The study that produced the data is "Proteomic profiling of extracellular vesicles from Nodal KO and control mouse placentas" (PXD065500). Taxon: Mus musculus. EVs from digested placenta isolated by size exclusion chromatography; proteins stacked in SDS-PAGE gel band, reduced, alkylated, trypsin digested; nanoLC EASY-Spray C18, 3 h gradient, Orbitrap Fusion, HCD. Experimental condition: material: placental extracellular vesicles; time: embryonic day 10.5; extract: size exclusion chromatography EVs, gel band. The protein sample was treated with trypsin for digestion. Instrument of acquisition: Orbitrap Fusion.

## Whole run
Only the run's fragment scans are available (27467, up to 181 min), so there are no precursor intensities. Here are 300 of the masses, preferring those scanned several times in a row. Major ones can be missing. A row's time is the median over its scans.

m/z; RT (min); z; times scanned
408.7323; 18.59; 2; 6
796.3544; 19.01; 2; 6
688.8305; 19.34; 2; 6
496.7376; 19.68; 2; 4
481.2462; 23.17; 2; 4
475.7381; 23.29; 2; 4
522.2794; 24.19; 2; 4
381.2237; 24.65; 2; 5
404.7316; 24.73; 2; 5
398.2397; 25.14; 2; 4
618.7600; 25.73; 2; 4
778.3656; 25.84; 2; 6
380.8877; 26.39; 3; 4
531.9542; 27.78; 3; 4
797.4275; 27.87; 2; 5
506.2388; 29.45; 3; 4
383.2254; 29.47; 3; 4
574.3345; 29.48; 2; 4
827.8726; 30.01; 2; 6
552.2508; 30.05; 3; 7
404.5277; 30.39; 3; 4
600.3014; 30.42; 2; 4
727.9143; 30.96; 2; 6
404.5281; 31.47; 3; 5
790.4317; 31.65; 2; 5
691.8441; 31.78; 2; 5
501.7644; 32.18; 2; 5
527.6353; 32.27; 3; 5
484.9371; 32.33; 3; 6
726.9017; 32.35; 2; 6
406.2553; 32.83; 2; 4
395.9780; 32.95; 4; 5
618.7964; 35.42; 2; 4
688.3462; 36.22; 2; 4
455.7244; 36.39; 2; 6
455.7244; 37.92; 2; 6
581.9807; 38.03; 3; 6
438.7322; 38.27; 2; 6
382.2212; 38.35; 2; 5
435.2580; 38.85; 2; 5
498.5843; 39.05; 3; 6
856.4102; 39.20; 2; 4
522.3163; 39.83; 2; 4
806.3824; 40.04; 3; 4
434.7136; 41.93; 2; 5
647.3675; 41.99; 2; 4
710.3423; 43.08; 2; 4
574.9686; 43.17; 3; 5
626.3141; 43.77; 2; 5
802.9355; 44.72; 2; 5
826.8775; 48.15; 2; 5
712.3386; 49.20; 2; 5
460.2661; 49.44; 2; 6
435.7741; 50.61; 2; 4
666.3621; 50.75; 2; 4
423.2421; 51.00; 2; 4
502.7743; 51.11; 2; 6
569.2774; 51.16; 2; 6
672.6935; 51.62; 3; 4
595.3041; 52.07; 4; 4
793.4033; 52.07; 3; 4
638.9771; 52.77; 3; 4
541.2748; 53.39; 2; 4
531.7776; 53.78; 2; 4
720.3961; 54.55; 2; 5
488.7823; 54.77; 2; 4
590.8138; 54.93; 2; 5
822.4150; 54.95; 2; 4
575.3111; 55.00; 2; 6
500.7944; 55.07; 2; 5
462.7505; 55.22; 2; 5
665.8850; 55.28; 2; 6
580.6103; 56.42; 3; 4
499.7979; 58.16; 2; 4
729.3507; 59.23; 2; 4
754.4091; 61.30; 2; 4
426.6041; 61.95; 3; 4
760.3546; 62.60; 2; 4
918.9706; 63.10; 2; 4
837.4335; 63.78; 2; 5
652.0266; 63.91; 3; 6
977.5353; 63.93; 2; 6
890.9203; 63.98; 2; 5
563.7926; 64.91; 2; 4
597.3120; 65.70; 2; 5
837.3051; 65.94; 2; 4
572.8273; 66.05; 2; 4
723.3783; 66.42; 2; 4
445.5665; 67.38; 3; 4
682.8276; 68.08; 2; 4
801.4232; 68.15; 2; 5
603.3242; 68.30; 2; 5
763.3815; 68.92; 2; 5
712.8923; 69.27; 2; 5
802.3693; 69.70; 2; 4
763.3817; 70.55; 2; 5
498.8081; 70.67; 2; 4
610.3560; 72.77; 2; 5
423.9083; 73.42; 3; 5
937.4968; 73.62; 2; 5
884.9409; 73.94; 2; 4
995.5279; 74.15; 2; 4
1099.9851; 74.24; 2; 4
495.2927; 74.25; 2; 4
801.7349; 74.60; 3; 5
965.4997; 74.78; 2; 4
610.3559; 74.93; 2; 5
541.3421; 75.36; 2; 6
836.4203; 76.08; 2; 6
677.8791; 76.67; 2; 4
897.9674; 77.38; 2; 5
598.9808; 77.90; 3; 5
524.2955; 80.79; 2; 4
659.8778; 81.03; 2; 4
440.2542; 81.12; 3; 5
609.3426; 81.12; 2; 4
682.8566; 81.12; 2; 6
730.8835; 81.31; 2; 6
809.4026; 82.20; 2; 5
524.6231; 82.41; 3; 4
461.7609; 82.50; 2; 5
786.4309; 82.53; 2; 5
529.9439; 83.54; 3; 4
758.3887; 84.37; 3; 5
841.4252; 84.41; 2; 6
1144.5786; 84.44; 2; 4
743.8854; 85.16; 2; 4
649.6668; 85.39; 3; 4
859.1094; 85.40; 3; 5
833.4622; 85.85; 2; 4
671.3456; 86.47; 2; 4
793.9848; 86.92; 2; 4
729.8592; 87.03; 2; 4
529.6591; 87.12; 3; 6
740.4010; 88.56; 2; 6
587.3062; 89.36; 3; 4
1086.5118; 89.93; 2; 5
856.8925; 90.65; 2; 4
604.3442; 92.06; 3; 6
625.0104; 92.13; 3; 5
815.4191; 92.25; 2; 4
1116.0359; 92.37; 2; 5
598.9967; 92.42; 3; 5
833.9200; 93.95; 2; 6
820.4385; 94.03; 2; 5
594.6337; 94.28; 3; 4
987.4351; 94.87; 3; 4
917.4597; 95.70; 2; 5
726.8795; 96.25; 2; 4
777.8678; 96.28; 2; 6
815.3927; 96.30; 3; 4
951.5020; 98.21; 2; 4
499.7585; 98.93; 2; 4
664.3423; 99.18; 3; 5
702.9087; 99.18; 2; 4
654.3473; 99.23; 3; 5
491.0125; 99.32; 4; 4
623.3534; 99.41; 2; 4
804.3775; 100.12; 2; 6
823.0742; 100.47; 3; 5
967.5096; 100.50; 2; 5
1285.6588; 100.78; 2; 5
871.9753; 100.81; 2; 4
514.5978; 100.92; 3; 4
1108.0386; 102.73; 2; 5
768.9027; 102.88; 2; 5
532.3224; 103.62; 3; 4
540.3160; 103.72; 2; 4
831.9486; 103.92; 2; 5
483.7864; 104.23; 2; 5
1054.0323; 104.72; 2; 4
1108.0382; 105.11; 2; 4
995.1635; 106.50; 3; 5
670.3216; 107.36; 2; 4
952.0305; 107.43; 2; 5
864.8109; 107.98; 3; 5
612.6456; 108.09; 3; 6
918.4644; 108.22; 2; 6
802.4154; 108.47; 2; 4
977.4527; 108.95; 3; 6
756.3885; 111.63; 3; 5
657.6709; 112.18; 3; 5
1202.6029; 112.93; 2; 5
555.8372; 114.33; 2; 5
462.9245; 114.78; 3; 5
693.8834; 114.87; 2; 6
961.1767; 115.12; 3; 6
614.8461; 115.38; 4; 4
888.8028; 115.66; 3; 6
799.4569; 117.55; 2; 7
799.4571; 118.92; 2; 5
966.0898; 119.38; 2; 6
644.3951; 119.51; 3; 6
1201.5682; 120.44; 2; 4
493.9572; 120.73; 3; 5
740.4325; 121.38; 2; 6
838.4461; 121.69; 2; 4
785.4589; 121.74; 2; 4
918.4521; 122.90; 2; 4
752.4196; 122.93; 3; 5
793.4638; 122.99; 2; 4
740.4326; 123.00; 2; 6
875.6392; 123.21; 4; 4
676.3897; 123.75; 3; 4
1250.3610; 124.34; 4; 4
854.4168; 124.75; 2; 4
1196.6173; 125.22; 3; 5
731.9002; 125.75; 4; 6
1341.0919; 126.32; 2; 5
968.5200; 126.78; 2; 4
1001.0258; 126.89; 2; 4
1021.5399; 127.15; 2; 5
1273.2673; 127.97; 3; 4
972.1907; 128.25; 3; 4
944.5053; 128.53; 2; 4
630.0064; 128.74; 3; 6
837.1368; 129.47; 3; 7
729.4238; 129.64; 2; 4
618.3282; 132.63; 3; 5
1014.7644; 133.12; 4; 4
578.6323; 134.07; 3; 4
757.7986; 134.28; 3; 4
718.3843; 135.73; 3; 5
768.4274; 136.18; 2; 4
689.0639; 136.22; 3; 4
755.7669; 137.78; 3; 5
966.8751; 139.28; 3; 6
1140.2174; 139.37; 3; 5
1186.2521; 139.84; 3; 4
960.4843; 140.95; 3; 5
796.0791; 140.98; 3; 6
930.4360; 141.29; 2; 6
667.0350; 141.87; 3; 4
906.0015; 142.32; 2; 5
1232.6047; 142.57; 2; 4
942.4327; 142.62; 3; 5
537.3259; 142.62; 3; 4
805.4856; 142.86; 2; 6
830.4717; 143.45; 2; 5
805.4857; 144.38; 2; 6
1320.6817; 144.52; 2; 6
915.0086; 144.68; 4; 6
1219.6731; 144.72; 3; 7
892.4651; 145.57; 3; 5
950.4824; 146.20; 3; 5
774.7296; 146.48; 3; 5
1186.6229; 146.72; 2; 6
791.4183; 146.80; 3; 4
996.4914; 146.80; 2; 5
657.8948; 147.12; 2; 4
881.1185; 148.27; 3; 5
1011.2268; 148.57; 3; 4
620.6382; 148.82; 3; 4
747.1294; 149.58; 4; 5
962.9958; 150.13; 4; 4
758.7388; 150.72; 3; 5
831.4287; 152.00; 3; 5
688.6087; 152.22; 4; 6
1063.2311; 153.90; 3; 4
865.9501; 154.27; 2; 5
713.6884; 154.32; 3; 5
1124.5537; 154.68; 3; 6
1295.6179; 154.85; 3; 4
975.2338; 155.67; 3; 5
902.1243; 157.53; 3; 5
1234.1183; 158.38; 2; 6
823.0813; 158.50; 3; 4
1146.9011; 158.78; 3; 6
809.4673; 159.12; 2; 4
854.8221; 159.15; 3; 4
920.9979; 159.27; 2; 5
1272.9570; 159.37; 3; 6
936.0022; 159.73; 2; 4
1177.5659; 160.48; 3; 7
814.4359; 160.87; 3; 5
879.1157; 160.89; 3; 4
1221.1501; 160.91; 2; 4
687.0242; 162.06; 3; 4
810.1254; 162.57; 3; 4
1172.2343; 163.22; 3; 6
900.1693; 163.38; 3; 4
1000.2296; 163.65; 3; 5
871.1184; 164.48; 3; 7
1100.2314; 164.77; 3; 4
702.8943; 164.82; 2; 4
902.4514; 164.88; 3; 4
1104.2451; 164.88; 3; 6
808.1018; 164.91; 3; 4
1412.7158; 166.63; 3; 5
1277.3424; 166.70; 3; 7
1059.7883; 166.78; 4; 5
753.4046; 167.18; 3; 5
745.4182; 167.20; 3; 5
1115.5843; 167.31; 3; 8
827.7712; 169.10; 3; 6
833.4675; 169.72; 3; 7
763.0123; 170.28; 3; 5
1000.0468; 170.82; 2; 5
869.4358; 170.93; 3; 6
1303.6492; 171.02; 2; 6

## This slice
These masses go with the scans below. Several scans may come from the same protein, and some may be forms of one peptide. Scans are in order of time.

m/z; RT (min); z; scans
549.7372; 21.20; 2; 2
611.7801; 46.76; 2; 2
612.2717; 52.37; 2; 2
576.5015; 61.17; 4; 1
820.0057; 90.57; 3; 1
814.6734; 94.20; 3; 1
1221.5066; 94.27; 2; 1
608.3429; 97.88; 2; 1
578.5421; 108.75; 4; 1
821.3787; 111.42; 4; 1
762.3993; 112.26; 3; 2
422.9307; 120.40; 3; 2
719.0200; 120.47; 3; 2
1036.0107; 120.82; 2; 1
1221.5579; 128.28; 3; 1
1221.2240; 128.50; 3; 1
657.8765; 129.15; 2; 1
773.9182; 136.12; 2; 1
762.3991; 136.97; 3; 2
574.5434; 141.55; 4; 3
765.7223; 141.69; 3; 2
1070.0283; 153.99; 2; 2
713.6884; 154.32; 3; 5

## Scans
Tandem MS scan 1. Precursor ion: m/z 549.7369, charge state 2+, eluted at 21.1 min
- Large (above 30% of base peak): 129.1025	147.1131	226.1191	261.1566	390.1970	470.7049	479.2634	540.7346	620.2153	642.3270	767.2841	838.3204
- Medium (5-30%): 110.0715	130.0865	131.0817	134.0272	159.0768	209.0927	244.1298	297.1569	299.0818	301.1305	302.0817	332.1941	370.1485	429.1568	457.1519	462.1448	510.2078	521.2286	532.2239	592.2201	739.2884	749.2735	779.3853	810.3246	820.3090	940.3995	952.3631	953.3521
Marked peaks: 110.0715 [H immonium]; 129.1025 [y1-H2O]; 130.0865 [y1-NH3]; 131.0817 [a2]; 147.1131 [y1]; 159.0768 [b2]; 244.1298 [y2-NH3]; 261.1566 [y2]; 299.0818 [internal C[+58.0055]H]; 301.1305 [internal HY]; 302.0817 [b3-H2O]; 332.1941 [y3]; 390.1970 [y6++]; 429.1568 [a4]; 457.1519 [b4]; 462.1448 [internal C[+58.0055]HY]; 470.7049 [y7++]; 479.2634 [y4]; 521.2286 [y8++]; 540.7346 [precursor-H2O++]; 592.2201 [a5]; 620.2153 [b5]; 642.3270 [y5]; 739.2884 [a6]; 749.2735 [b6-H2O]; 767.2841 [b6]; 779.3853 [y6]; 810.3246 [a7]; 820.3090 [b7-H2O]; 838.3204 [b7]; 940.3995 [y7]; 952.3631 [b8]
Possible identities:
- GTC[+58.0055]HYFANK: strong, 90%
Protein: Collagen alpha-2(IV) chain (Col4a2, P08122)

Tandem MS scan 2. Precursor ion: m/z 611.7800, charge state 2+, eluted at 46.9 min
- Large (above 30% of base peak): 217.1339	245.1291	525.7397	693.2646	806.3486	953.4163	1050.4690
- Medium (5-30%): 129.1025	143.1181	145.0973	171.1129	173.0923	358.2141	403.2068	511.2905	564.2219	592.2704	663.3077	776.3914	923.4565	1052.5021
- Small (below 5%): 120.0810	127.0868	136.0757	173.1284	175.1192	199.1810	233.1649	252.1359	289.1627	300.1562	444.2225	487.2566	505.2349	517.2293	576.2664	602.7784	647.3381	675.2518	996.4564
Marked peaks: 120.0810 [F immonium]; 145.0973 [a2]; 173.0923 [b2]; 175.1192 [y1]; 217.1339 [internal PF-CO]; 245.1291 [internal PF]; 252.1359 [b3-H2O]; 289.1627 [y3]; 358.2141 [internal PFI]; 403.2068 [y4]; 487.2566 [internal PFIE]; 517.2293 [y9-NH3++]; 525.7397 [y9++]; 564.2219 [y5]; 576.2664 [y10++]; 602.7784 [precursor-H2O++]; 675.2518 [y6-H2O]; 693.2646 [y6]; 806.3486 [y7]; 953.4163 [y8]; 1050.4690 [y9]
Possible identities:
- ATPFIEC[+58.0055]NGGR: strong, 90%
Protein: Collagen alpha-2(IV) chain (Col4a2, P08122)

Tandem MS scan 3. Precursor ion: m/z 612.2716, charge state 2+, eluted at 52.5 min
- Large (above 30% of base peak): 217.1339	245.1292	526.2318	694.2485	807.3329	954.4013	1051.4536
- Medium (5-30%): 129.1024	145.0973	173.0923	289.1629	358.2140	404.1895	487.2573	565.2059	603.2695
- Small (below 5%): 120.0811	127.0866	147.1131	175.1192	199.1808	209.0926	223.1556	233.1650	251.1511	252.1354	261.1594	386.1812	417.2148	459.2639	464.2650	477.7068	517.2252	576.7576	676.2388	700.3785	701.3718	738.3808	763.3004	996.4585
Compared with scan 2, this peptide measures about 0.98 Da heavier. Recurring here: that scan's b2, y1 and y3. Shifted by that mass: that scan's y4 to 404.1895, y5 to 565.2059, y6 to 694.2485, y7 to 807.3329, y8 to 954.4013.
Marked peaks: 120.0811 [F immonium]; 145.0973 [a2]; 173.0923 [b2]; 175.1192 [y1]; 217.1339 [internal PF-CO]; 233.1650 [internal FI-CO]; 245.1292 [internal PF]; 252.1354 [b3-H2O]; 261.1594 [internal FI]; 289.1629 [y3]; 358.2140 [internal PFI]; 386.1812 [y4-H2O]; 404.1895 [y4]; 417.2148 [b4]; 459.2639 [internal TPFI]; 477.7068 [y8++]; 487.2573 [internal PFIE]; 517.2252 [y9-H2O++]; 526.2318 [y9++]; 565.2059 [y5]; 576.7576 [y10++]; 603.2695 [precursor-H2O++]; 676.2388 [y6-H2O]; 694.2485 [y6]; 763.3004 [internal PFIEC[+58.0055]N[+0.9840]]; 807.3329 [y7]; 954.4013 [y8]; 1051.4536 [y9]
Possible identities:
- ATPFIEC[+58.0055]N[+0.9840]GGR: strong, 90%
Protein: Collagen alpha-2(IV) chain (Col4a2, P08122)

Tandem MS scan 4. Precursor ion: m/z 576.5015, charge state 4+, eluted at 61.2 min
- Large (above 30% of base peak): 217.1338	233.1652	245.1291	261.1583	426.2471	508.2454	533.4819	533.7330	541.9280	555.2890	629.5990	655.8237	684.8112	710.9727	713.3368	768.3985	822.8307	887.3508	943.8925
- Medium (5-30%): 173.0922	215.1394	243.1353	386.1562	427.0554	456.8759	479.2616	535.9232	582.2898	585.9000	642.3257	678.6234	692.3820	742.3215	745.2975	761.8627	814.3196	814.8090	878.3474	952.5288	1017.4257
Against scan 1, this peptide measures about 1204.52 Da heavier. Recurring here: that scan's y2, y4 and y5.
Marked peaks: 173.0922 [b2]; 261.1583 [y2]; 456.8759 [y12+++]; 479.2616 [y4]; 533.4819 [y18++++]; 533.7330 [y18++++ 13C]; 629.5990 [y16+++]; 642.3257 [y5]; 678.6234 [y17+++]; 684.8112 [y12++]; 710.9727 [y18+++]; 742.3215 [y13++]; 814.3196 [y14-NH3++]; 814.8090 [y14-NH3++ 13C]; 822.8307 [y14++]; 878.3474 [y15-H2O++]; 887.3508 [y15++]; 943.8925 [y16++]; 1017.4257 [y17++]
Possible identities:
- ATPFIEC[+58.0055]N[+0.9840]GGRGTC[+58.0055]HYFANK: strong, 90%
Protein: Collagen alpha-2(IV) chain (Col4a2, P08122)

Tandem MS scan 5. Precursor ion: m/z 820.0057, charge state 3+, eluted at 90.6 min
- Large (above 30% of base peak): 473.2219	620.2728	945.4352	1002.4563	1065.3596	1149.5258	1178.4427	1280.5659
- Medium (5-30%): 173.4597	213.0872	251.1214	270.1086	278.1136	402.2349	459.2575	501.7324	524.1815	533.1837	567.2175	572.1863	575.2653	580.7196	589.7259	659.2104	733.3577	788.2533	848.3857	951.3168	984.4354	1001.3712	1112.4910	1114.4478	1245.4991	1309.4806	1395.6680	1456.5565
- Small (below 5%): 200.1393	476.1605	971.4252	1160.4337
Marked peaks: 213.0872 [internal PD]; 270.1086 [internal GPD]; 278.1136 [internal YN]; 402.2349 [y4]; 459.2575 [y5]; 473.2219 [y9++]; 476.1605 [b8++]; 501.7324 [y10++]; 524.1815 [b9-H2O++]; 533.1837 [b9++]; 575.2653 [y11++]; 580.7196 [b10-H2O++]; 589.7259 [b10++]; 620.2728 [y6]; 659.2104 [b6]; 733.3577 [y7]; 788.2533 [b7]; 848.3857 [y8]; 945.4352 [y9]; 951.3168 [b8]; 1001.3712 [b9-CH4SO]; 1002.4563 [y10]; 1065.3596 [b9]; 1114.4478 [b10-CH4SO]; 1149.5258 [y11]; 1160.4337 [b10-H2O]; 1178.4427 [b10]; 1245.4991 [b11-CH4SO]; 1280.5659 [y12]; 1309.4806 [b11]; 1456.5565 [b12]
Possible identities:
- DM[+15.9949]HGDSEYNIMFGPDIC[+58.0055]GPGTK: strong, 90%
Protein: Calreticulin (Calr, P14211)

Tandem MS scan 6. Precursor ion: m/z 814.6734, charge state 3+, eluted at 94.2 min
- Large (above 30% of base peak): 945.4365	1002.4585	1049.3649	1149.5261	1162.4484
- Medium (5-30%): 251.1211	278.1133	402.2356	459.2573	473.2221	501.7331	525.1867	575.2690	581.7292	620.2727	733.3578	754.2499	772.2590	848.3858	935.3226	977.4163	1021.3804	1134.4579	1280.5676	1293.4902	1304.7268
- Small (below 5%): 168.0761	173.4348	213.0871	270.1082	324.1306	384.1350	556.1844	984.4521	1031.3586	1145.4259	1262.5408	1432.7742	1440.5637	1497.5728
Compared with scan 5, the neutral mass is about 16.00 Da lighter. The peaks in common include that scan's y8, y9, y9++, y10, y10++, y11, y11++ and y12. Moved by the same mass, divided by the ion's charge: that scan's b7 to 772.2590, b8 to 935.3226, b9 to 1049.3649, b9++ to 525.1867, b10 to 1162.4484.
Marked peaks: 213.0871 [internal PD]; 270.1082 [internal GPD]; 278.1133 [internal YN]; 384.1350 [b3]; 402.2356 [y4]; 459.2573 [y5]; 473.2221 [y9++]; 501.7331 [y10++]; 525.1867 [b9++]; 556.1844 [b5]; 575.2690 [y11++]; 581.7292 [b10++]; 620.2727 [y6]; 733.3578 [y7]; 754.2499 [b7-H2O]; 772.2590 [b7]; 848.3858 [y8]; 935.3226 [b8]; 945.4365 [y9]; 984.4521 [y10-H2O]; 1002.4585 [y10]; 1021.3804 [a9]; 1031.3586 [b9-H2O]; 1049.3649 [b9]; 1134.4579 [a10]; 1145.4259 [b10-NH3]; 1149.5261 [y11]; 1162.4484 [b10]; 1280.5676 [y12]; 1293.4902 [b11]; 1440.5637 [b12]; 1497.5728 [b13]
Possible identities:
- DMHGDSEYNIMFGPDIC[+58.0055]GPGTK: strong, 90%
Protein: Calreticulin (Calr, P14211)

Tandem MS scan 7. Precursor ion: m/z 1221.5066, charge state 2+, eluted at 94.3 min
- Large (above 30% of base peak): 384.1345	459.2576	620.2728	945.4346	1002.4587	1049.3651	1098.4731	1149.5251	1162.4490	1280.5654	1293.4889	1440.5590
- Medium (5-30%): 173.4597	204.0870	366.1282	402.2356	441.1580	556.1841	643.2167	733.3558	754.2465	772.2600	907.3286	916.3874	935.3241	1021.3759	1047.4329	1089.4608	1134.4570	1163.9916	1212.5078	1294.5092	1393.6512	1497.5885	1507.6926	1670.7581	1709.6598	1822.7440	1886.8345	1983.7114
The same neutral mass as scan 6, at another charge and at about the same time. Recurring here: scan 6's y4, y5, y6, y7, y9, y10, y11 and y12.
Marked peaks: 384.1345 [b3]; 402.2356 [y4]; 441.1580 [b4]; 459.2576 [y5]; 556.1841 [b5]; 620.2728 [y6]; 643.2167 [b6]; 733.3558 [y7]; 754.2465 [b7-H2O]; 772.2600 [b7]; 907.3286 [a8]; 935.3241 [b8]; 945.4346 [y9]; 1002.4587 [y10]; 1021.3759 [a9]; 1049.3651 [b9]; 1089.4608 [y20-H2O++]; 1098.4731 [y20++]; 1134.4570 [a10]; 1149.5251 [y11]; 1162.4490 [b10]; 1163.9916 [y21++]; 1212.5078 [precursor-H2O++]; 1280.5654 [y12]; 1293.4889 [b11]; 1294.5092 [b11 13C]; 1393.6512 [y13]; 1440.5590 [b12]; 1497.5885 [b13]; 1507.6926 [y14]; 1670.7581 [y15]; 1709.6598 [b15]; 1822.7440 [b16]; 1886.8345 [y17]
Possible identities:
- DMHGDSEYNIMFGPDIC[+58.0055]GPGTK: strong, 90%
Protein: Calreticulin (Calr, P14211)

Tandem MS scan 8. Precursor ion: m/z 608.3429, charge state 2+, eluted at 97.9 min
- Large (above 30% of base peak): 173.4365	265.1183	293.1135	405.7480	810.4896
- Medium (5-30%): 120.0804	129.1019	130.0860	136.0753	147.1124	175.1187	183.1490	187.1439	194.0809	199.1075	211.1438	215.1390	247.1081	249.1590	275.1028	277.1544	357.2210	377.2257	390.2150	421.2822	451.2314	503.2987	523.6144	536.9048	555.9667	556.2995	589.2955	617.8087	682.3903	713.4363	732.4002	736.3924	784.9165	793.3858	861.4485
Marked peaks: 129.1019 [y1-H2O]; 130.0860 [y1-NH3]; 136.0753 [Y immonium]; 147.1124 [y1]; 183.1490 [internal IP-CO]; 211.1438 [internal IP]; 249.1590 [internal YI-CO]; 265.1183 [a2]; 275.1028 [b2-H2O]; 277.1544 [internal YI]; 293.1135 [b2]; 357.2210 [y6++]; 390.2150 [y3]; 405.7480 [y7++]; 421.2822 [internal IPPL]; 503.2987 [y4]; 713.4363 [y6]; 810.4896 [y7]
Possible identities:
- EYIPPLIWGK: very strong, 99%
Protein: Monoacylglycerol lipase ABHD2 (Abhd2, Q9QXM0)

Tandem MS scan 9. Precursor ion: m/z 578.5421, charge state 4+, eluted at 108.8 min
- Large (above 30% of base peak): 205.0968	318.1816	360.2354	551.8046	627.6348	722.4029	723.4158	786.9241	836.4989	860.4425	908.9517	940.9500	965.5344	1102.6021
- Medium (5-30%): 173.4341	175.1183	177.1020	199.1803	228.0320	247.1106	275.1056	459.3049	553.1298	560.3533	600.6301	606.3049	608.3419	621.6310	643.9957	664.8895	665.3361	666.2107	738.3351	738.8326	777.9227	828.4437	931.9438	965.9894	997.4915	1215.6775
Marked peaks: 175.1183 [y1]; 177.1020 [a2]; 205.0968 [b2]; 247.1106 [internal IC[+58.0055]-CO]; 275.1056 [internal IC[+58.0055]]; 318.1816 [b3]; 360.2354 [y3]; 459.3049 [y4]; 551.8046 [y9++]; 553.1298 [internal C[+58.0055]M[+15.9949]ED]; 560.3533 [y5]; 608.3419 [y10++]; 627.6348 [y15+++]; 664.8895 [y11++]; 665.3361 [y16+++]; 722.4029 [y12++]; 723.4158 [y6]; 738.3351 [b12++]; 738.8326 [b12++ 13C]; 777.9227 [y13-H2O++]; 786.9241 [y13++]; 828.4437 [y14-CH4SO++]; 836.4989 [y7]; 860.4425 [y14++]; 908.9517 [y15-CH4SO++]; 931.9438 [y15-H2O++]; 940.9500 [y15++]; 965.5344 [y8]; 997.4915 [y16++]; 1102.6021 [y9]; 1215.6775 [y10]
Possible identities:
- FGIIC[+58.0055]M[+15.9949]EDLIHEIYTVGKR: strong, 90%
Protein: Large ribosomal subunit protein uL30 (Rpl7, P14148)

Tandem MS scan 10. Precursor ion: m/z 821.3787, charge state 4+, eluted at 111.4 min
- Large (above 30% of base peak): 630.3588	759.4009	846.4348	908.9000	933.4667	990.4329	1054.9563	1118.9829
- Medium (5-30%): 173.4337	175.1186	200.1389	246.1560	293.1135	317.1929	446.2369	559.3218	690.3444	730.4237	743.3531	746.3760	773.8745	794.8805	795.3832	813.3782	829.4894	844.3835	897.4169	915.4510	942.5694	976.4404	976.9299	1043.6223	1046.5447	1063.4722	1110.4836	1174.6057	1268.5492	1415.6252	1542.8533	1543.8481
Marked peaks: 175.1186 [y1]; 200.1389 [b2]; 246.1560 [y2]; 293.1135 [internal EY]; 317.1929 [y3]; 446.2369 [y4]; 559.3218 [y5]; 630.3588 [y6]; 690.3444 [b6]; 743.3531 [b13++]; 759.4009 [y7]; 844.3835 [b15++]; 846.4348 [y8]; 908.9000 [b16++]; 915.4510 [y9-H2O]; 933.4667 [y9]; 990.4329 [b17++]; 1046.5447 [y10]; 1054.9563 [b18++]; 1110.4836 [b19-NH3++]; 1118.9829 [b19++]; 1174.6057 [y11]
Possible identities:
- AKVDEFPLC[+58.0055]GHMVSDEYEQLSSEALEAAR: strong, 90%
Protein: Large ribosomal subunit protein uL16-like (Rpl10l, P86048) (or a close relative)

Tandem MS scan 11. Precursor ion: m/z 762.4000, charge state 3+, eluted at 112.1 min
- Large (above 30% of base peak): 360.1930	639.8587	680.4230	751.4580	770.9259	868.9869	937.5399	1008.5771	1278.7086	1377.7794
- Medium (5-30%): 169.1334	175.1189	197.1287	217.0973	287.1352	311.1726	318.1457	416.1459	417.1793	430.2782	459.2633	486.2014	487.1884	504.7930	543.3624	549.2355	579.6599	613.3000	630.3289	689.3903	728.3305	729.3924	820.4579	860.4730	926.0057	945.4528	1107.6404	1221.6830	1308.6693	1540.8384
Marked peaks: 169.1334 [internal PV-CO]; 175.1189 [y1]; 197.1287 [internal PV]; 287.1352 [internal TAN]; 311.1726 [internal NPV]; 360.1930 [internal PVY]; 417.1793 [b4-H2O]; 430.2782 [y4]; 459.2633 [internal PVYV]; 504.7930 [y9++]; 543.3624 [y5]; 549.2355 [b5]; 630.3289 [internal PVYVGN]; 639.8587 [y12++]; 680.4230 [y6]; 689.3903 [y13++]; 728.3305 [b7-NH3]; 751.4580 [y7]; 770.9259 [y14++]; 820.4579 [y15++]; 860.4730 [y16-NH3++]; 868.9869 [y16++]; 926.0057 [y17++]; 937.5399 [y8]; 1008.5771 [y9]; 1107.6404 [y10]; 1221.6830 [y11]; 1278.7086 [y12]; 1377.7794 [y13]; 1540.8384 [y14]
Possible identities:
- FN[Deamidated]TANPVYVGNVAWAHILAAR: weak, 40%
Protein: 3 beta-hydroxysteroid dehydrogenase/Delta 5-->4-isomerase type 2 (Hsd3b2, P26149), if the peptide is right

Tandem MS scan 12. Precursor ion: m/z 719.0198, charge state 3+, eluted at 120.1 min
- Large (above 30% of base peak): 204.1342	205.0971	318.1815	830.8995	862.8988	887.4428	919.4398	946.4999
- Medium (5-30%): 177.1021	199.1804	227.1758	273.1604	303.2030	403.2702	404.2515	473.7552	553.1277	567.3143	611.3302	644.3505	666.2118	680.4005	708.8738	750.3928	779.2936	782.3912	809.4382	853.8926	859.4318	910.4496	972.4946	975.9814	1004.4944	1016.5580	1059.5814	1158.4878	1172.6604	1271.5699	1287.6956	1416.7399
Relative to scan 9, this peptide measures about 156.10 Da lighter. The peaks in common include scan 9's b2 and b3. Moved by the same mass: that scan's y3 to 204.1342 (y2 here), y4 to 303.2030 (y3 here), y5 to 404.2515 (y4 here), y6 to 567.3143 (y5 here), y7 to 680.4005 (y6 here).
Marked peaks: 177.1021 [a2]; 199.1804 [internal II-CO]; 204.1342 [y2]; 205.0971 [b2]; 227.1758 [internal II]; 303.2030 [y3]; 318.1815 [b3]; 404.2515 [y4]; 473.7552 [y8++]; 553.1277 [internal C[+58.0055]M[+15.9949]ED]; 567.3143 [y5]; 644.3505 [y11++]; 680.4005 [y6]; 708.8738 [y12++]; 750.3928 [y13-CH4SO++]; 782.3912 [y13++]; 809.4382 [y7]; 830.8995 [y14-CH4SO++]; 853.8926 [y14-H2O++]; 862.8988 [y14++]; 887.4428 [y15-CH4SO++]; 919.4398 [y15++]; 946.4999 [y8]; 972.4946 [y17-CH4SO++]; 975.9814 [y16++]; 1004.4944 [y17++]; 1059.5814 [y9]; 1172.6604 [y10]; 1287.6956 [y11]; 1416.7399 [y12]
Possible identities:
- FGIIC[+58.0055]M[+15.9949]EDLIHEIYTVGK: strong, 90%
Protein: Large ribosomal subunit protein uL30 (Rpl7, P14148)

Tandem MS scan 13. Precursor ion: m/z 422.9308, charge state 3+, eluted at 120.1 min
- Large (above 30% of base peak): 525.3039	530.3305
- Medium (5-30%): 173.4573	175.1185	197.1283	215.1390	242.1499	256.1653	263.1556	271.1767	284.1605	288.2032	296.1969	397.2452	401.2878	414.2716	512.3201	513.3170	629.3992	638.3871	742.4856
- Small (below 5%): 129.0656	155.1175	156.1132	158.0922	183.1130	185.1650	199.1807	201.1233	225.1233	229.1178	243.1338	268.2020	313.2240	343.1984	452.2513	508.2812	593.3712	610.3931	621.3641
Marked peaks: 158.0922 [y1-NH3]; 175.1185 [y1]; 242.1499 [internal VAA]; 525.3039 [b6]; 610.3931 [a7]; 629.3992 [y5]; 638.3871 [b7]; 742.4856 [y6]
Possible identities:
- VVAAPSLRRAAR: weak, 60%
- NKLKYLAFLR at M+1: very weak, 25%
Protein: Glutathione reductase (Gsr, Q3TWI5), if the peptide is right

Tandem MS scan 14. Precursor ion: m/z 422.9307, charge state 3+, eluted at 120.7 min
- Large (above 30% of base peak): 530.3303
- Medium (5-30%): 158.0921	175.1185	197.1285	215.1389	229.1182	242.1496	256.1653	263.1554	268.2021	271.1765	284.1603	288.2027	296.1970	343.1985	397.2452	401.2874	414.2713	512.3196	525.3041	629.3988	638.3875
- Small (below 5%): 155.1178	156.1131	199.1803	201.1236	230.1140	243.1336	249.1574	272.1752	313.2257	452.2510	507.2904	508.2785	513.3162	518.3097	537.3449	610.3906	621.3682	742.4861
Marked peaks: 158.0921 [y1-NH3]; 175.1185 [y1]; 242.1496 [internal VAA]; 507.2904 [b6-H2O]; 525.3041 [b6]; 610.3906 [a7]; 629.3988 [y5]; 638.3875 [b7]; 742.4861 [y6]
Possible identities:
- VVAAPSLRRAAR: weak, 60%
- NKLKYLAFLR at M+1: very weak, 20%
Protein: Glutathione reductase (Gsr, Q3TWI5), if the peptide is right

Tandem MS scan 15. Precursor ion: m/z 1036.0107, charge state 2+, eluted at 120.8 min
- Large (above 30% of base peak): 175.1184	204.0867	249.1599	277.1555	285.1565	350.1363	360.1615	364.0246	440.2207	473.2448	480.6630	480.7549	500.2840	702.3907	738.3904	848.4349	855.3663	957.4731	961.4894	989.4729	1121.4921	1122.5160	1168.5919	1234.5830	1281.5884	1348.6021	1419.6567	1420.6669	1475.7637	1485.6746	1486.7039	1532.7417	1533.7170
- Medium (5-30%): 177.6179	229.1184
Marked peaks: 175.1184 [y1]; 249.1599 [a2]; 277.1555 [b2]; 440.2207 [b3]; 500.2840 [y4]; 1121.4921 [y9]; 1234.5830 [y10]; 1348.6021 [y11]; 1419.6567 [y12]; 1420.6669 [y12 13C]; 1532.7417 [y13]
Possible identities:
- YLYVLANLC[+58.0055]EAPYPIDR: strong, 90%
Protein: Legumain (Lgmn, O89017)

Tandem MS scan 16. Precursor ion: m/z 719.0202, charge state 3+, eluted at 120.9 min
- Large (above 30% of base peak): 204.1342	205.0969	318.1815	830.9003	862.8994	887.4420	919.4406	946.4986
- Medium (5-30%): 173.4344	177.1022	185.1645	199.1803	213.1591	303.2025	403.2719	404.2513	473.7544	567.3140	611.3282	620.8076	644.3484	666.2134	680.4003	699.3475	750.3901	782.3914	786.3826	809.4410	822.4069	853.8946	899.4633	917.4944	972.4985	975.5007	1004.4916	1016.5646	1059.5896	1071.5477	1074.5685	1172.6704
Same precursor as scan 12. The peaks in common include scan 12's y8++, y9, y10, y11++, y13++, y14++, y15++ and y17++.
Marked peaks: 177.1022 [a2]; 204.1342 [y2]; 205.0969 [b2]; 303.2025 [y3]; 318.1815 [b3]; 404.2513 [y4]; 473.7544 [y8++]; 567.3140 [y5]; 644.3484 [y11++]; 680.4003 [y6]; 750.3901 [y13-CH4SO++]; 782.3914 [y13++]; 809.4410 [y7]; 830.9003 [y14-CH4SO++]; 853.8946 [y14-H2O++]; 862.8994 [y14++]; 887.4420 [y15-CH4SO++]; 919.4406 [y15++]; 946.4986 [y8]; 972.4985 [y17-CH4SO++]; 1004.4916 [y17++]; 1059.5896 [y9]; 1172.6704 [y10]
Possible identities:
- FGIIC[+58.0055]M[+15.9949]EDLIHEIYTVGK: strong, 90%
Protein: Large ribosomal subunit protein uL30 (Rpl7, P14148)

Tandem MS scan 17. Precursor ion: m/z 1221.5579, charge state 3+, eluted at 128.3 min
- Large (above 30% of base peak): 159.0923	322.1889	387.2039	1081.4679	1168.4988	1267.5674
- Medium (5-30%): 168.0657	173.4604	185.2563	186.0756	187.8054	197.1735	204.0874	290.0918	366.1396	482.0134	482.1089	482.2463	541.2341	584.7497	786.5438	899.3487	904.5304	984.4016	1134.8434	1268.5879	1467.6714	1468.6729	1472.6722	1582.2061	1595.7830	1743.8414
Marked peaks: 159.0923 [W immonium]; 322.1889 [y2]; 387.2039 [b3]; 541.2341 [y9++]; 584.7497 [y10++]; 984.4016 [y8]; 1081.4679 [y9]; 1168.4988 [y10]; 1267.5674 [y11]; 1268.5879 [y11 13C]; 1467.6714 [y13]; 1468.6729 [y13 13C]
Possible identities:
- SLWIGYSFLM[+15.9949]HTAAGDEGGGQSLVSPGSC[+58.0055]LEDFR at M+1: weak, 60%
Protein: Collagen alpha-2(IV) chain (Col4a2, P08122), if the peptide is right

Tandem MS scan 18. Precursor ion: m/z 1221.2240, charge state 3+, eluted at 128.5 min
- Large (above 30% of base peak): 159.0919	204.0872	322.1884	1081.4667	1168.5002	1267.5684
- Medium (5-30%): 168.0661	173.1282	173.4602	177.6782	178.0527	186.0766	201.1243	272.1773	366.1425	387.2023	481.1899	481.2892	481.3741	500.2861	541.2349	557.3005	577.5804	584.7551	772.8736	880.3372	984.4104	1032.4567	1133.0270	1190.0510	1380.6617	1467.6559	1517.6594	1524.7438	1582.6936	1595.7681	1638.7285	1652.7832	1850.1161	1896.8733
Marked peaks: 159.0919 [W immonium]; 173.1282 [a2]; 201.1243 [b2]; 322.1884 [y2]; 387.2023 [b3]; 500.2861 [b4]; 541.2349 [y9++]; 557.3005 [b5]; 584.7551 [y10++]; 984.4104 [y8]; 1081.4667 [y9]; 1133.0270 [b22-NH3++]; 1168.5002 [y10]; 1267.5684 [y11]; 1380.6617 [y12]; 1467.6559 [y13]; 1595.7681 [y14]; 1652.7832 [y15]
Possible identities:
- SLWIGYSFLM[+15.9949]HTAAGDEGGGQSLVSPGSC[+58.0055]LEDFR: strong, 90%
Protein: Collagen alpha-2(IV) chain (Col4a2, P08122)

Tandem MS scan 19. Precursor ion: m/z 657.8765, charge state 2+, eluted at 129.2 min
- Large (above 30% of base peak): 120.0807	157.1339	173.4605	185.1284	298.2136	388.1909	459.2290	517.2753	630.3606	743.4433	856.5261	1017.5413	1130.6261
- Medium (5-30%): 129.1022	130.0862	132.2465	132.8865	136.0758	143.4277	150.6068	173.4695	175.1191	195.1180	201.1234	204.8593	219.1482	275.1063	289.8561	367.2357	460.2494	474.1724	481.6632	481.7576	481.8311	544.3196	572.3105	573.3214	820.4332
Marked peaks: 157.1339 [a2]; 175.1191 [y1]; 185.1284 [b2]; 275.1063 [internal LC[+58.0055]]; 298.2136 [b3]; 388.1909 [internal ILC[+58.0055]]; 459.2290 [b4]; 460.2494 [y4]; 517.2753 [y5]; 544.3196 [a5]; 572.3105 [b5]; 573.3214 [b5 13C]; 630.3606 [y6]; 743.4433 [y7]; 856.5261 [y8]; 1017.5413 [y9]; 1130.6261 [y10]
Possible identities:
- AILC[+58.0055]LLLGGVER: strong, 90%
Protein: DNA replication licensing factor MCM3 (Mcm3, P25206)

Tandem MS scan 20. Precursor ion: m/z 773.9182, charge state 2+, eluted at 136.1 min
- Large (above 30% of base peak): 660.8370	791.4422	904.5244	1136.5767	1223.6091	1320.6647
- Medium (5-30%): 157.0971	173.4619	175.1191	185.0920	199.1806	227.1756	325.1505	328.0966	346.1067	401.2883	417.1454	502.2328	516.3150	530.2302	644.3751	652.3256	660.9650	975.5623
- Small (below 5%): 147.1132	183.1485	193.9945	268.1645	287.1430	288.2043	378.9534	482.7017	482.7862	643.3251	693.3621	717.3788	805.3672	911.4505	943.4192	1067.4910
Marked peaks: 157.0971 [internal PS-CO]; 175.1191 [y1]; 185.0920 [internal PS]; 199.1806 [a2]; 227.1756 [b2]; 288.2043 [y2]; 328.0966 [internal PSC[+58.0055]-H2O]; 346.1067 [internal PSC[+58.0055]]; 401.2883 [y3]; 417.1454 [internal PSC[+58.0055]A]; 516.3150 [y4]; 530.2302 [internal PSC[+58.0055]AL]; 644.3751 [y5]; 652.3256 [y11-NH3++]; 660.8370 [y11++]; 717.3788 [y12++]; 791.4422 [y6]; 904.5244 [y7]; 975.5623 [y8]; 1136.5767 [y9]; 1223.6091 [y10]; 1320.6647 [y11]
Possible identities:
- LLPSC[+58.0055]ALFQDLLR: strong, 90%
Protein: Polyprenal reductase (Srd5a3, Q9WUP4)

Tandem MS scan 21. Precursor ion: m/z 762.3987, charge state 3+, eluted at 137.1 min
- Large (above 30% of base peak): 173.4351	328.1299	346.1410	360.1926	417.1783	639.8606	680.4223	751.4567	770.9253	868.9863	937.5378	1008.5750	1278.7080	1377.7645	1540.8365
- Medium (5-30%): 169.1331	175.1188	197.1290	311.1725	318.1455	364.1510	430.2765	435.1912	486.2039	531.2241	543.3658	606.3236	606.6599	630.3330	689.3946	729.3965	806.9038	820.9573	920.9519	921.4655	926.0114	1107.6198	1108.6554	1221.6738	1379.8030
Marked peaks: 169.1331 [internal PV-CO]; 175.1188 [y1]; 197.1290 [internal PV]; 311.1725 [internal NPV]; 346.1410 [b3-H2O]; 360.1926 [internal PVY]; 364.1510 [b3]; 417.1783 [b4-H2O]; 430.2765 [y4]; 435.1912 [b4]; 531.2241 [b5-H2O]; 543.3658 [y5]; 630.3330 [internal PVYVGN]; 639.8606 [y12++]; 680.4223 [y6]; 689.3946 [y13++]; 751.4567 [y7]; 770.9253 [y14++]; 868.9863 [y16++]; 926.0114 [y17++]; 937.5378 [y8]; 1008.5750 [y9]; 1221.6738 [y11]; 1278.7080 [y12]; 1377.7645 [y13]; 1540.8365 [y14]
Possible identities:
- FN[Deamidated]TANPVYVGNVAWAHILAAR: weak, 40%
Protein: 3 beta-hydroxysteroid dehydrogenase/Delta 5-->4-isomerase type 2 (Hsd3b2, P26149), if the peptide is right

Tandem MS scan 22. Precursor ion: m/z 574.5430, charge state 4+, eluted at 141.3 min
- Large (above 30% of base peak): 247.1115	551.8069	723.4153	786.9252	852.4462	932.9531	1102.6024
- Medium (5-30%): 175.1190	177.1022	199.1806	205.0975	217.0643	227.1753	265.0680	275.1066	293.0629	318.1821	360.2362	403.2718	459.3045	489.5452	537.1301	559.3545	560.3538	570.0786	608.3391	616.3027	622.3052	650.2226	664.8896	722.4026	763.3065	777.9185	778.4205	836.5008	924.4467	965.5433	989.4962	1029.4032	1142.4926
Relative to scan 9, this peptide measures about 16.00 Da lighter. Recurring here: scan 9's y6, y7, y8, y9, y9++, y11++, y12++ and y13++. Shifted by that mass, divided by the ion's charge: scan 9's y14++ to 852.4462, y15++ to 932.9531, y15+++ to 622.3052, y16++ to 989.4962.
Marked peaks: 175.1190 [y1]; 177.1022 [a2]; 199.1806 [internal II-CO]; 205.0975 [b2]; 227.1753 [internal II]; 247.1115 [internal IC[+58.0055]-CO]; 265.0680 [internal C[+58.0055]M-CO]; 275.1066 [internal IC[+58.0055]]; 293.0629 [internal C[+58.0055]M]; 318.1821 [b3]; 360.2362 [y3]; 459.3045 [y4]; 537.1301 [internal C[+58.0055]MED]; 551.8069 [y9++]; 560.3538 [y5]; 622.3052 [y15+++]; 664.8896 [y11++]; 722.4026 [y12++]; 723.4153 [y6]; 777.9185 [y13-H2O++]; 778.4205 [y13-H2O++ 13C]; 786.9252 [y13++]; 836.5008 [y7]; 852.4462 [y14++]; 924.4467 [y15-NH3++]; 932.9531 [y15++]; 965.5433 [y8]; 989.4962 [y16++]; 1102.6024 [y9]
Possible identities:
- FGIIC[+58.0055]MEDLIHEIYTVGKR: strong, 90%
Protein: Large ribosomal subunit protein uL30 (Rpl7, P14148)

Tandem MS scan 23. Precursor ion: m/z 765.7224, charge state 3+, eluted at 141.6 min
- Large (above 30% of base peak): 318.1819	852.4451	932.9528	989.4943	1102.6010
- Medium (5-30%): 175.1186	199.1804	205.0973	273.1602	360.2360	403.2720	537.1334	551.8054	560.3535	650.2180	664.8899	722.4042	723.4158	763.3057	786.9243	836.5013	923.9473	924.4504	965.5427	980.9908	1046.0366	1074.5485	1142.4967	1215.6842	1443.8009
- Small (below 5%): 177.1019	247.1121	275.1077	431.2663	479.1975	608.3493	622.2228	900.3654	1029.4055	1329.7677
Same neutral mass as scan 22, in a different charge state and at about the same time. The peaks in common include scan 22's y9, y9++, y11++, y12++, y13++, y14++, y15++ and y16++.
Marked peaks: 175.1186 [y1]; 177.1019 [a2]; 205.0973 [b2]; 247.1121 [internal IC[+58.0055]-CO]; 275.1077 [internal IC[+58.0055]]; 318.1819 [b3]; 360.2360 [y3]; 403.2720 [a4]; 431.2663 [b4]; 537.1334 [internal C[+58.0055]MED]; 551.8054 [y9++]; 560.3535 [y5]; 608.3493 [y10++]; 664.8899 [y11++]; 722.4042 [y12++]; 723.4158 [y6]; 786.9243 [y13++]; 836.5013 [y7]; 852.4451 [y14++]; 923.9473 [y15-H2O++]; 924.4504 [y15-H2O++ 13C]; 932.9528 [y15++]; 965.5427 [y8]; 989.4943 [y16++]; 1046.0366 [y17++]; 1074.5485 [y18++]; 1102.6010 [y9]; 1215.6842 [y10]; 1443.8009 [y12]
Possible identities:
- FGIIC[+58.0055]MEDLIHEIYTVGKR: strong, 90%
Protein: Large ribosomal subunit protein uL30 (Rpl7, P14148)

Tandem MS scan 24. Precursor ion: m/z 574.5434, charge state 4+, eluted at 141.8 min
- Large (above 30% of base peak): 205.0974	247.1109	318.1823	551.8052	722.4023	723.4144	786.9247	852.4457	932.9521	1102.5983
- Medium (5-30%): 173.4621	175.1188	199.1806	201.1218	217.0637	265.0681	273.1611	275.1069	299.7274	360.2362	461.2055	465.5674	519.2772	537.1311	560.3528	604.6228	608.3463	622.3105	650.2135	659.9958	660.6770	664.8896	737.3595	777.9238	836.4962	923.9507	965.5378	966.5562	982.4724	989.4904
The same neutral mass as scan 23, at another charge and at about the same time. Shared peaks include scan 23's y9++, y10++, y11++, y12++, y13++, y14++, y15++ and y16++.
Marked peaks: 175.1188 [y1]; 201.1218 [internal TV]; 205.0974 [b2]; 247.1109 [internal IC[+58.0055]-CO]; 275.1069 [internal IC[+58.0055]]; 318.1823 [b3]; 360.2362 [y3]; 537.1311 [internal C[+58.0055]MED]; 551.8052 [y9++]; 560.3528 [y5]; 608.3463 [y10++]; 622.3105 [y15+++]; 659.9958 [y16+++]; 664.8896 [y11++]; 722.4023 [y12++]; 723.4144 [y6]; 777.9238 [y13-H2O++]; 786.9247 [y13++]; 836.4962 [y7]; 852.4457 [y14++]; 923.9507 [y15-H2O++]; 932.9521 [y15++]; 965.5378 [y8]; 966.5562 [y8 13C]; 989.4904 [y16++]; 1102.5983 [y9]
Possible identities:
- FGIIC[+58.0055]MEDLIHEIYTVGKR: strong, 90%
Protein: Large ribosomal subunit protein uL30 (Rpl7, P14148)

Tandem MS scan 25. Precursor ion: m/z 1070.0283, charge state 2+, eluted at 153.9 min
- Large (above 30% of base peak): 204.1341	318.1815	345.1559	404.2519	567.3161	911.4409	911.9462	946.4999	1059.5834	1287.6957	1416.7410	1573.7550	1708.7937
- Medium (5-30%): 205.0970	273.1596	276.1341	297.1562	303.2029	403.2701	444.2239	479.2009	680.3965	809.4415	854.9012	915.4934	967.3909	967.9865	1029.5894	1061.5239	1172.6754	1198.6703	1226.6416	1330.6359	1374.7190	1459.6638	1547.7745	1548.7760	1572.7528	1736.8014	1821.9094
Relative to scan 12, this peptide measures about 16.00 Da lighter. Recurring here: that scan's y5, y6, y7, y8, y9, y10, y11 and y12. Shifted by that mass, divided by the ion's charge: that scan's y14++ to 854.9012, y15++ to 911.4409, y16++ to 967.9865.
Marked peaks: 204.1341 [y2]; 205.0970 [b2]; 303.2029 [y3]; 318.1815 [b3]; 404.2519 [y4]; 567.3161 [y5]; 680.3965 [y6]; 809.4415 [y7]; 854.9012 [y14++]; 911.4409 [y15++]; 911.9462 [y15++ 13C]; 946.4999 [y8]; 967.3909 [b8]; 967.9865 [y16++]; 1059.5834 [y9]; 1061.5239 [precursor-NH3++]; 1172.6754 [y10]; 1287.6957 [y11]; 1416.7410 [y12]; 1459.6638 [b12]; 1547.7745 [y13]; 1548.7760 [y13 13C]; 1572.7528 [b13]; 1573.7550 [b13 13C]; 1708.7937 [y14]
Possible identities:
- FGIIC[+58.0055]MEDLIHEIYTVGK: strong, 90%
Protein: Large ribosomal subunit protein uL30 (Rpl7, P14148)

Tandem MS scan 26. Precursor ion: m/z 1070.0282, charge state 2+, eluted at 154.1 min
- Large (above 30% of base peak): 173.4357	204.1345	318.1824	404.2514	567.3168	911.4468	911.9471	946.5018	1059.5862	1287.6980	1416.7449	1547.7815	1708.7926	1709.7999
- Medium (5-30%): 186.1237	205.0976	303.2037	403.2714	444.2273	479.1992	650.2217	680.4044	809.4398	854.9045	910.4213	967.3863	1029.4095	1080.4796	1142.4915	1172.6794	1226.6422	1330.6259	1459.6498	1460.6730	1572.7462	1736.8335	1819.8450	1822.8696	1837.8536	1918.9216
The same precursor as scan 25 and at about the same time. The peaks in common include that scan's y9, y10, y11, y12, y13, y14, y14++ and y15++.
Marked peaks: 186.1237 [y2-H2O]; 204.1345 [y2]; 205.0976 [b2]; 303.2037 [y3]; 318.1824 [b3]; 404.2514 [y4]; 567.3168 [y5]; 680.4044 [y6]; 809.4398 [y7]; 854.9045 [y14++]; 911.4468 [y15++]; 911.9471 [y15++ 13C]; 946.5018 [y8]; 967.3863 [b8]; 1059.5862 [y9]; 1080.4796 [b9]; 1172.6794 [y10]; 1287.6980 [y11]; 1330.6259 [b11]; 1416.7449 [y12]; 1459.6498 [b12]; 1460.6730 [b12 13C]; 1547.7815 [y13]; 1572.7462 [b13]; 1708.7926 [y14]; 1709.7999 [y14 13C]
Possible identities:
- FGIIC[+58.0055]MEDLIHEIYTVGK: strong, 90%
Protein: Large ribosomal subunit protein uL30 (Rpl7, P14148)

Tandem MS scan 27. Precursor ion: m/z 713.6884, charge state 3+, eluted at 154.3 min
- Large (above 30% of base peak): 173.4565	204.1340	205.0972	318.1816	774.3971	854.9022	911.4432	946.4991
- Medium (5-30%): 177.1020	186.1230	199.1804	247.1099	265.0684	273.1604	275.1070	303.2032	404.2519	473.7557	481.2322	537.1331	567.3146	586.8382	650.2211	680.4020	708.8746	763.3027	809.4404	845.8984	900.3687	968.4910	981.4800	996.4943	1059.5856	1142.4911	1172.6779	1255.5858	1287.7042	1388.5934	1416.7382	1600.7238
The same neutral mass as scan 25, in a different charge state and at about the same time. Recurring here: that scan's y7, y8, y9, y10, y11, y12, y14++ and y15++.
Marked peaks: 177.1020 [a2]; 186.1230 [y2-H2O]; 204.1340 [y2]; 205.0972 [b2]; 247.1099 [internal IC[+58.0055]-CO]; 275.1070 [internal IC[+58.0055]]; 303.2032 [y3]; 318.1816 [b3]; 404.2519 [y4]; 473.7557 [y8++]; 537.1331 [internal C[+58.0055]MED]; 567.3146 [y5]; 586.8382 [y10++]; 680.4020 [y6]; 708.8746 [y12++]; 774.3971 [y13++]; 809.4404 [y7]; 845.8984 [y14-H2O++]; 854.9022 [y14++]; 911.4432 [y15++]; 946.4991 [y8]; 996.4943 [y17++]; 1059.5856 [y9]; 1172.6779 [y10]; 1287.7042 [y11]; 1416.7382 [y12]
Possible identities:
- FGIIC[+58.0055]MEDLIHEIYTVGK: strong, 90%
Protein: Large ribosomal subunit protein uL30 (Rpl7, P14148)

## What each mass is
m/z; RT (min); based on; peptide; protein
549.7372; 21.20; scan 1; GTC[+58.0055]HYFANK; Col4a2
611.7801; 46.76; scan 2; ATPFIEC[+58.0055]NGGR; Col4a2
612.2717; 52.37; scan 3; ATPFIEC[+58.0055]N[+0.9840]GGR; Col4a2
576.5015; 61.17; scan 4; ATPFIEC[+58.0055]N[+0.9840]GGRGTC[+58.0055]HYFANK; Col4a2
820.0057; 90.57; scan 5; DM[+15.9949]HGDSEYNIMFGPDIC[+58.0055]GPGTK; Calr
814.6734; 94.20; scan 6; DMHGDSEYNIMFGPDIC[+58.0055]GPGTK; Calr
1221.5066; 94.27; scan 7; DMHGDSEYNIMFGPDIC[+58.0055]GPGTK; Calr
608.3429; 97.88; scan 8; EYIPPLIWGK; Abhd2
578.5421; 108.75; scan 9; FGIIC[+58.0055]M[+15.9949]EDLIHEIYTVGKR; Rpl7
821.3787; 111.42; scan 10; AKVDEFPLC[+58.0055]GHMVSDEYEQLSSEALEAAR; Rpl10l (or a close relative)
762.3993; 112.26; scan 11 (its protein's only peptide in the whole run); FN[Deamidated]TANPVYVGNVAWAHILAAR (only a guess); Hsd3b2, if the peptide is right (rests on one peptide)
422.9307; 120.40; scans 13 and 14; VVAAPSLRRAAR (uncertain); Gsr, if the peptide is right
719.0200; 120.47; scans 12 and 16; FGIIC[+58.0055]M[+15.9949]EDLIHEIYTVGK; Rpl7
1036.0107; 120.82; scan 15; YLYVLANLC[+58.0055]EAPYPIDR; Lgmn
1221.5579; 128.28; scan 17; SLWIGYSFLM[+15.9949]HTAAGDEGGGQSLVSPGSC[+58.0055]LEDFR at M+1 (uncertain); Col4a2, if the peptide is right
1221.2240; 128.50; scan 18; SLWIGYSFLM[+15.9949]HTAAGDEGGGQSLVSPGSC[+58.0055]LEDFR; Col4a2
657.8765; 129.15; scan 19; AILC[+58.0055]LLLGGVER; Mcm3
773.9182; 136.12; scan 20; LLPSC[+58.0055]ALFQDLLR; Srd5a3
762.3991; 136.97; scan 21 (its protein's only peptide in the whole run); FN[Deamidated]TANPVYVGNVAWAHILAAR (only a guess); Hsd3b2, if the peptide is right (rests on one peptide)
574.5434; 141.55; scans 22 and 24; FGIIC[+58.0055]MEDLIHEIYTVGKR; Rpl7
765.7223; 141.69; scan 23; FGIIC[+58.0055]MEDLIHEIYTVGKR; Rpl7
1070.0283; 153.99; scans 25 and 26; FGIIC[+58.0055]MEDLIHEIYTVGK; Rpl7
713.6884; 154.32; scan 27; FGIIC[+58.0055]MEDLIHEIYTVGK; Rpl7

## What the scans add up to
- Scans 1, 2, 3, 4 and 18: 4 peptides of Collagen alpha-2(IV) chain (Col4a2, P08122). These scans cover residues 1613-1666 of its 1707 residues. Scan 17 may belong here too.
- Scans 9, 12, 16, 22, 23, 24, 25, 26 and 27: 2 peptides of Large ribosomal subunit protein uL30 (Rpl7, P14148). These scans cover residues 204-222 of its 270 residues.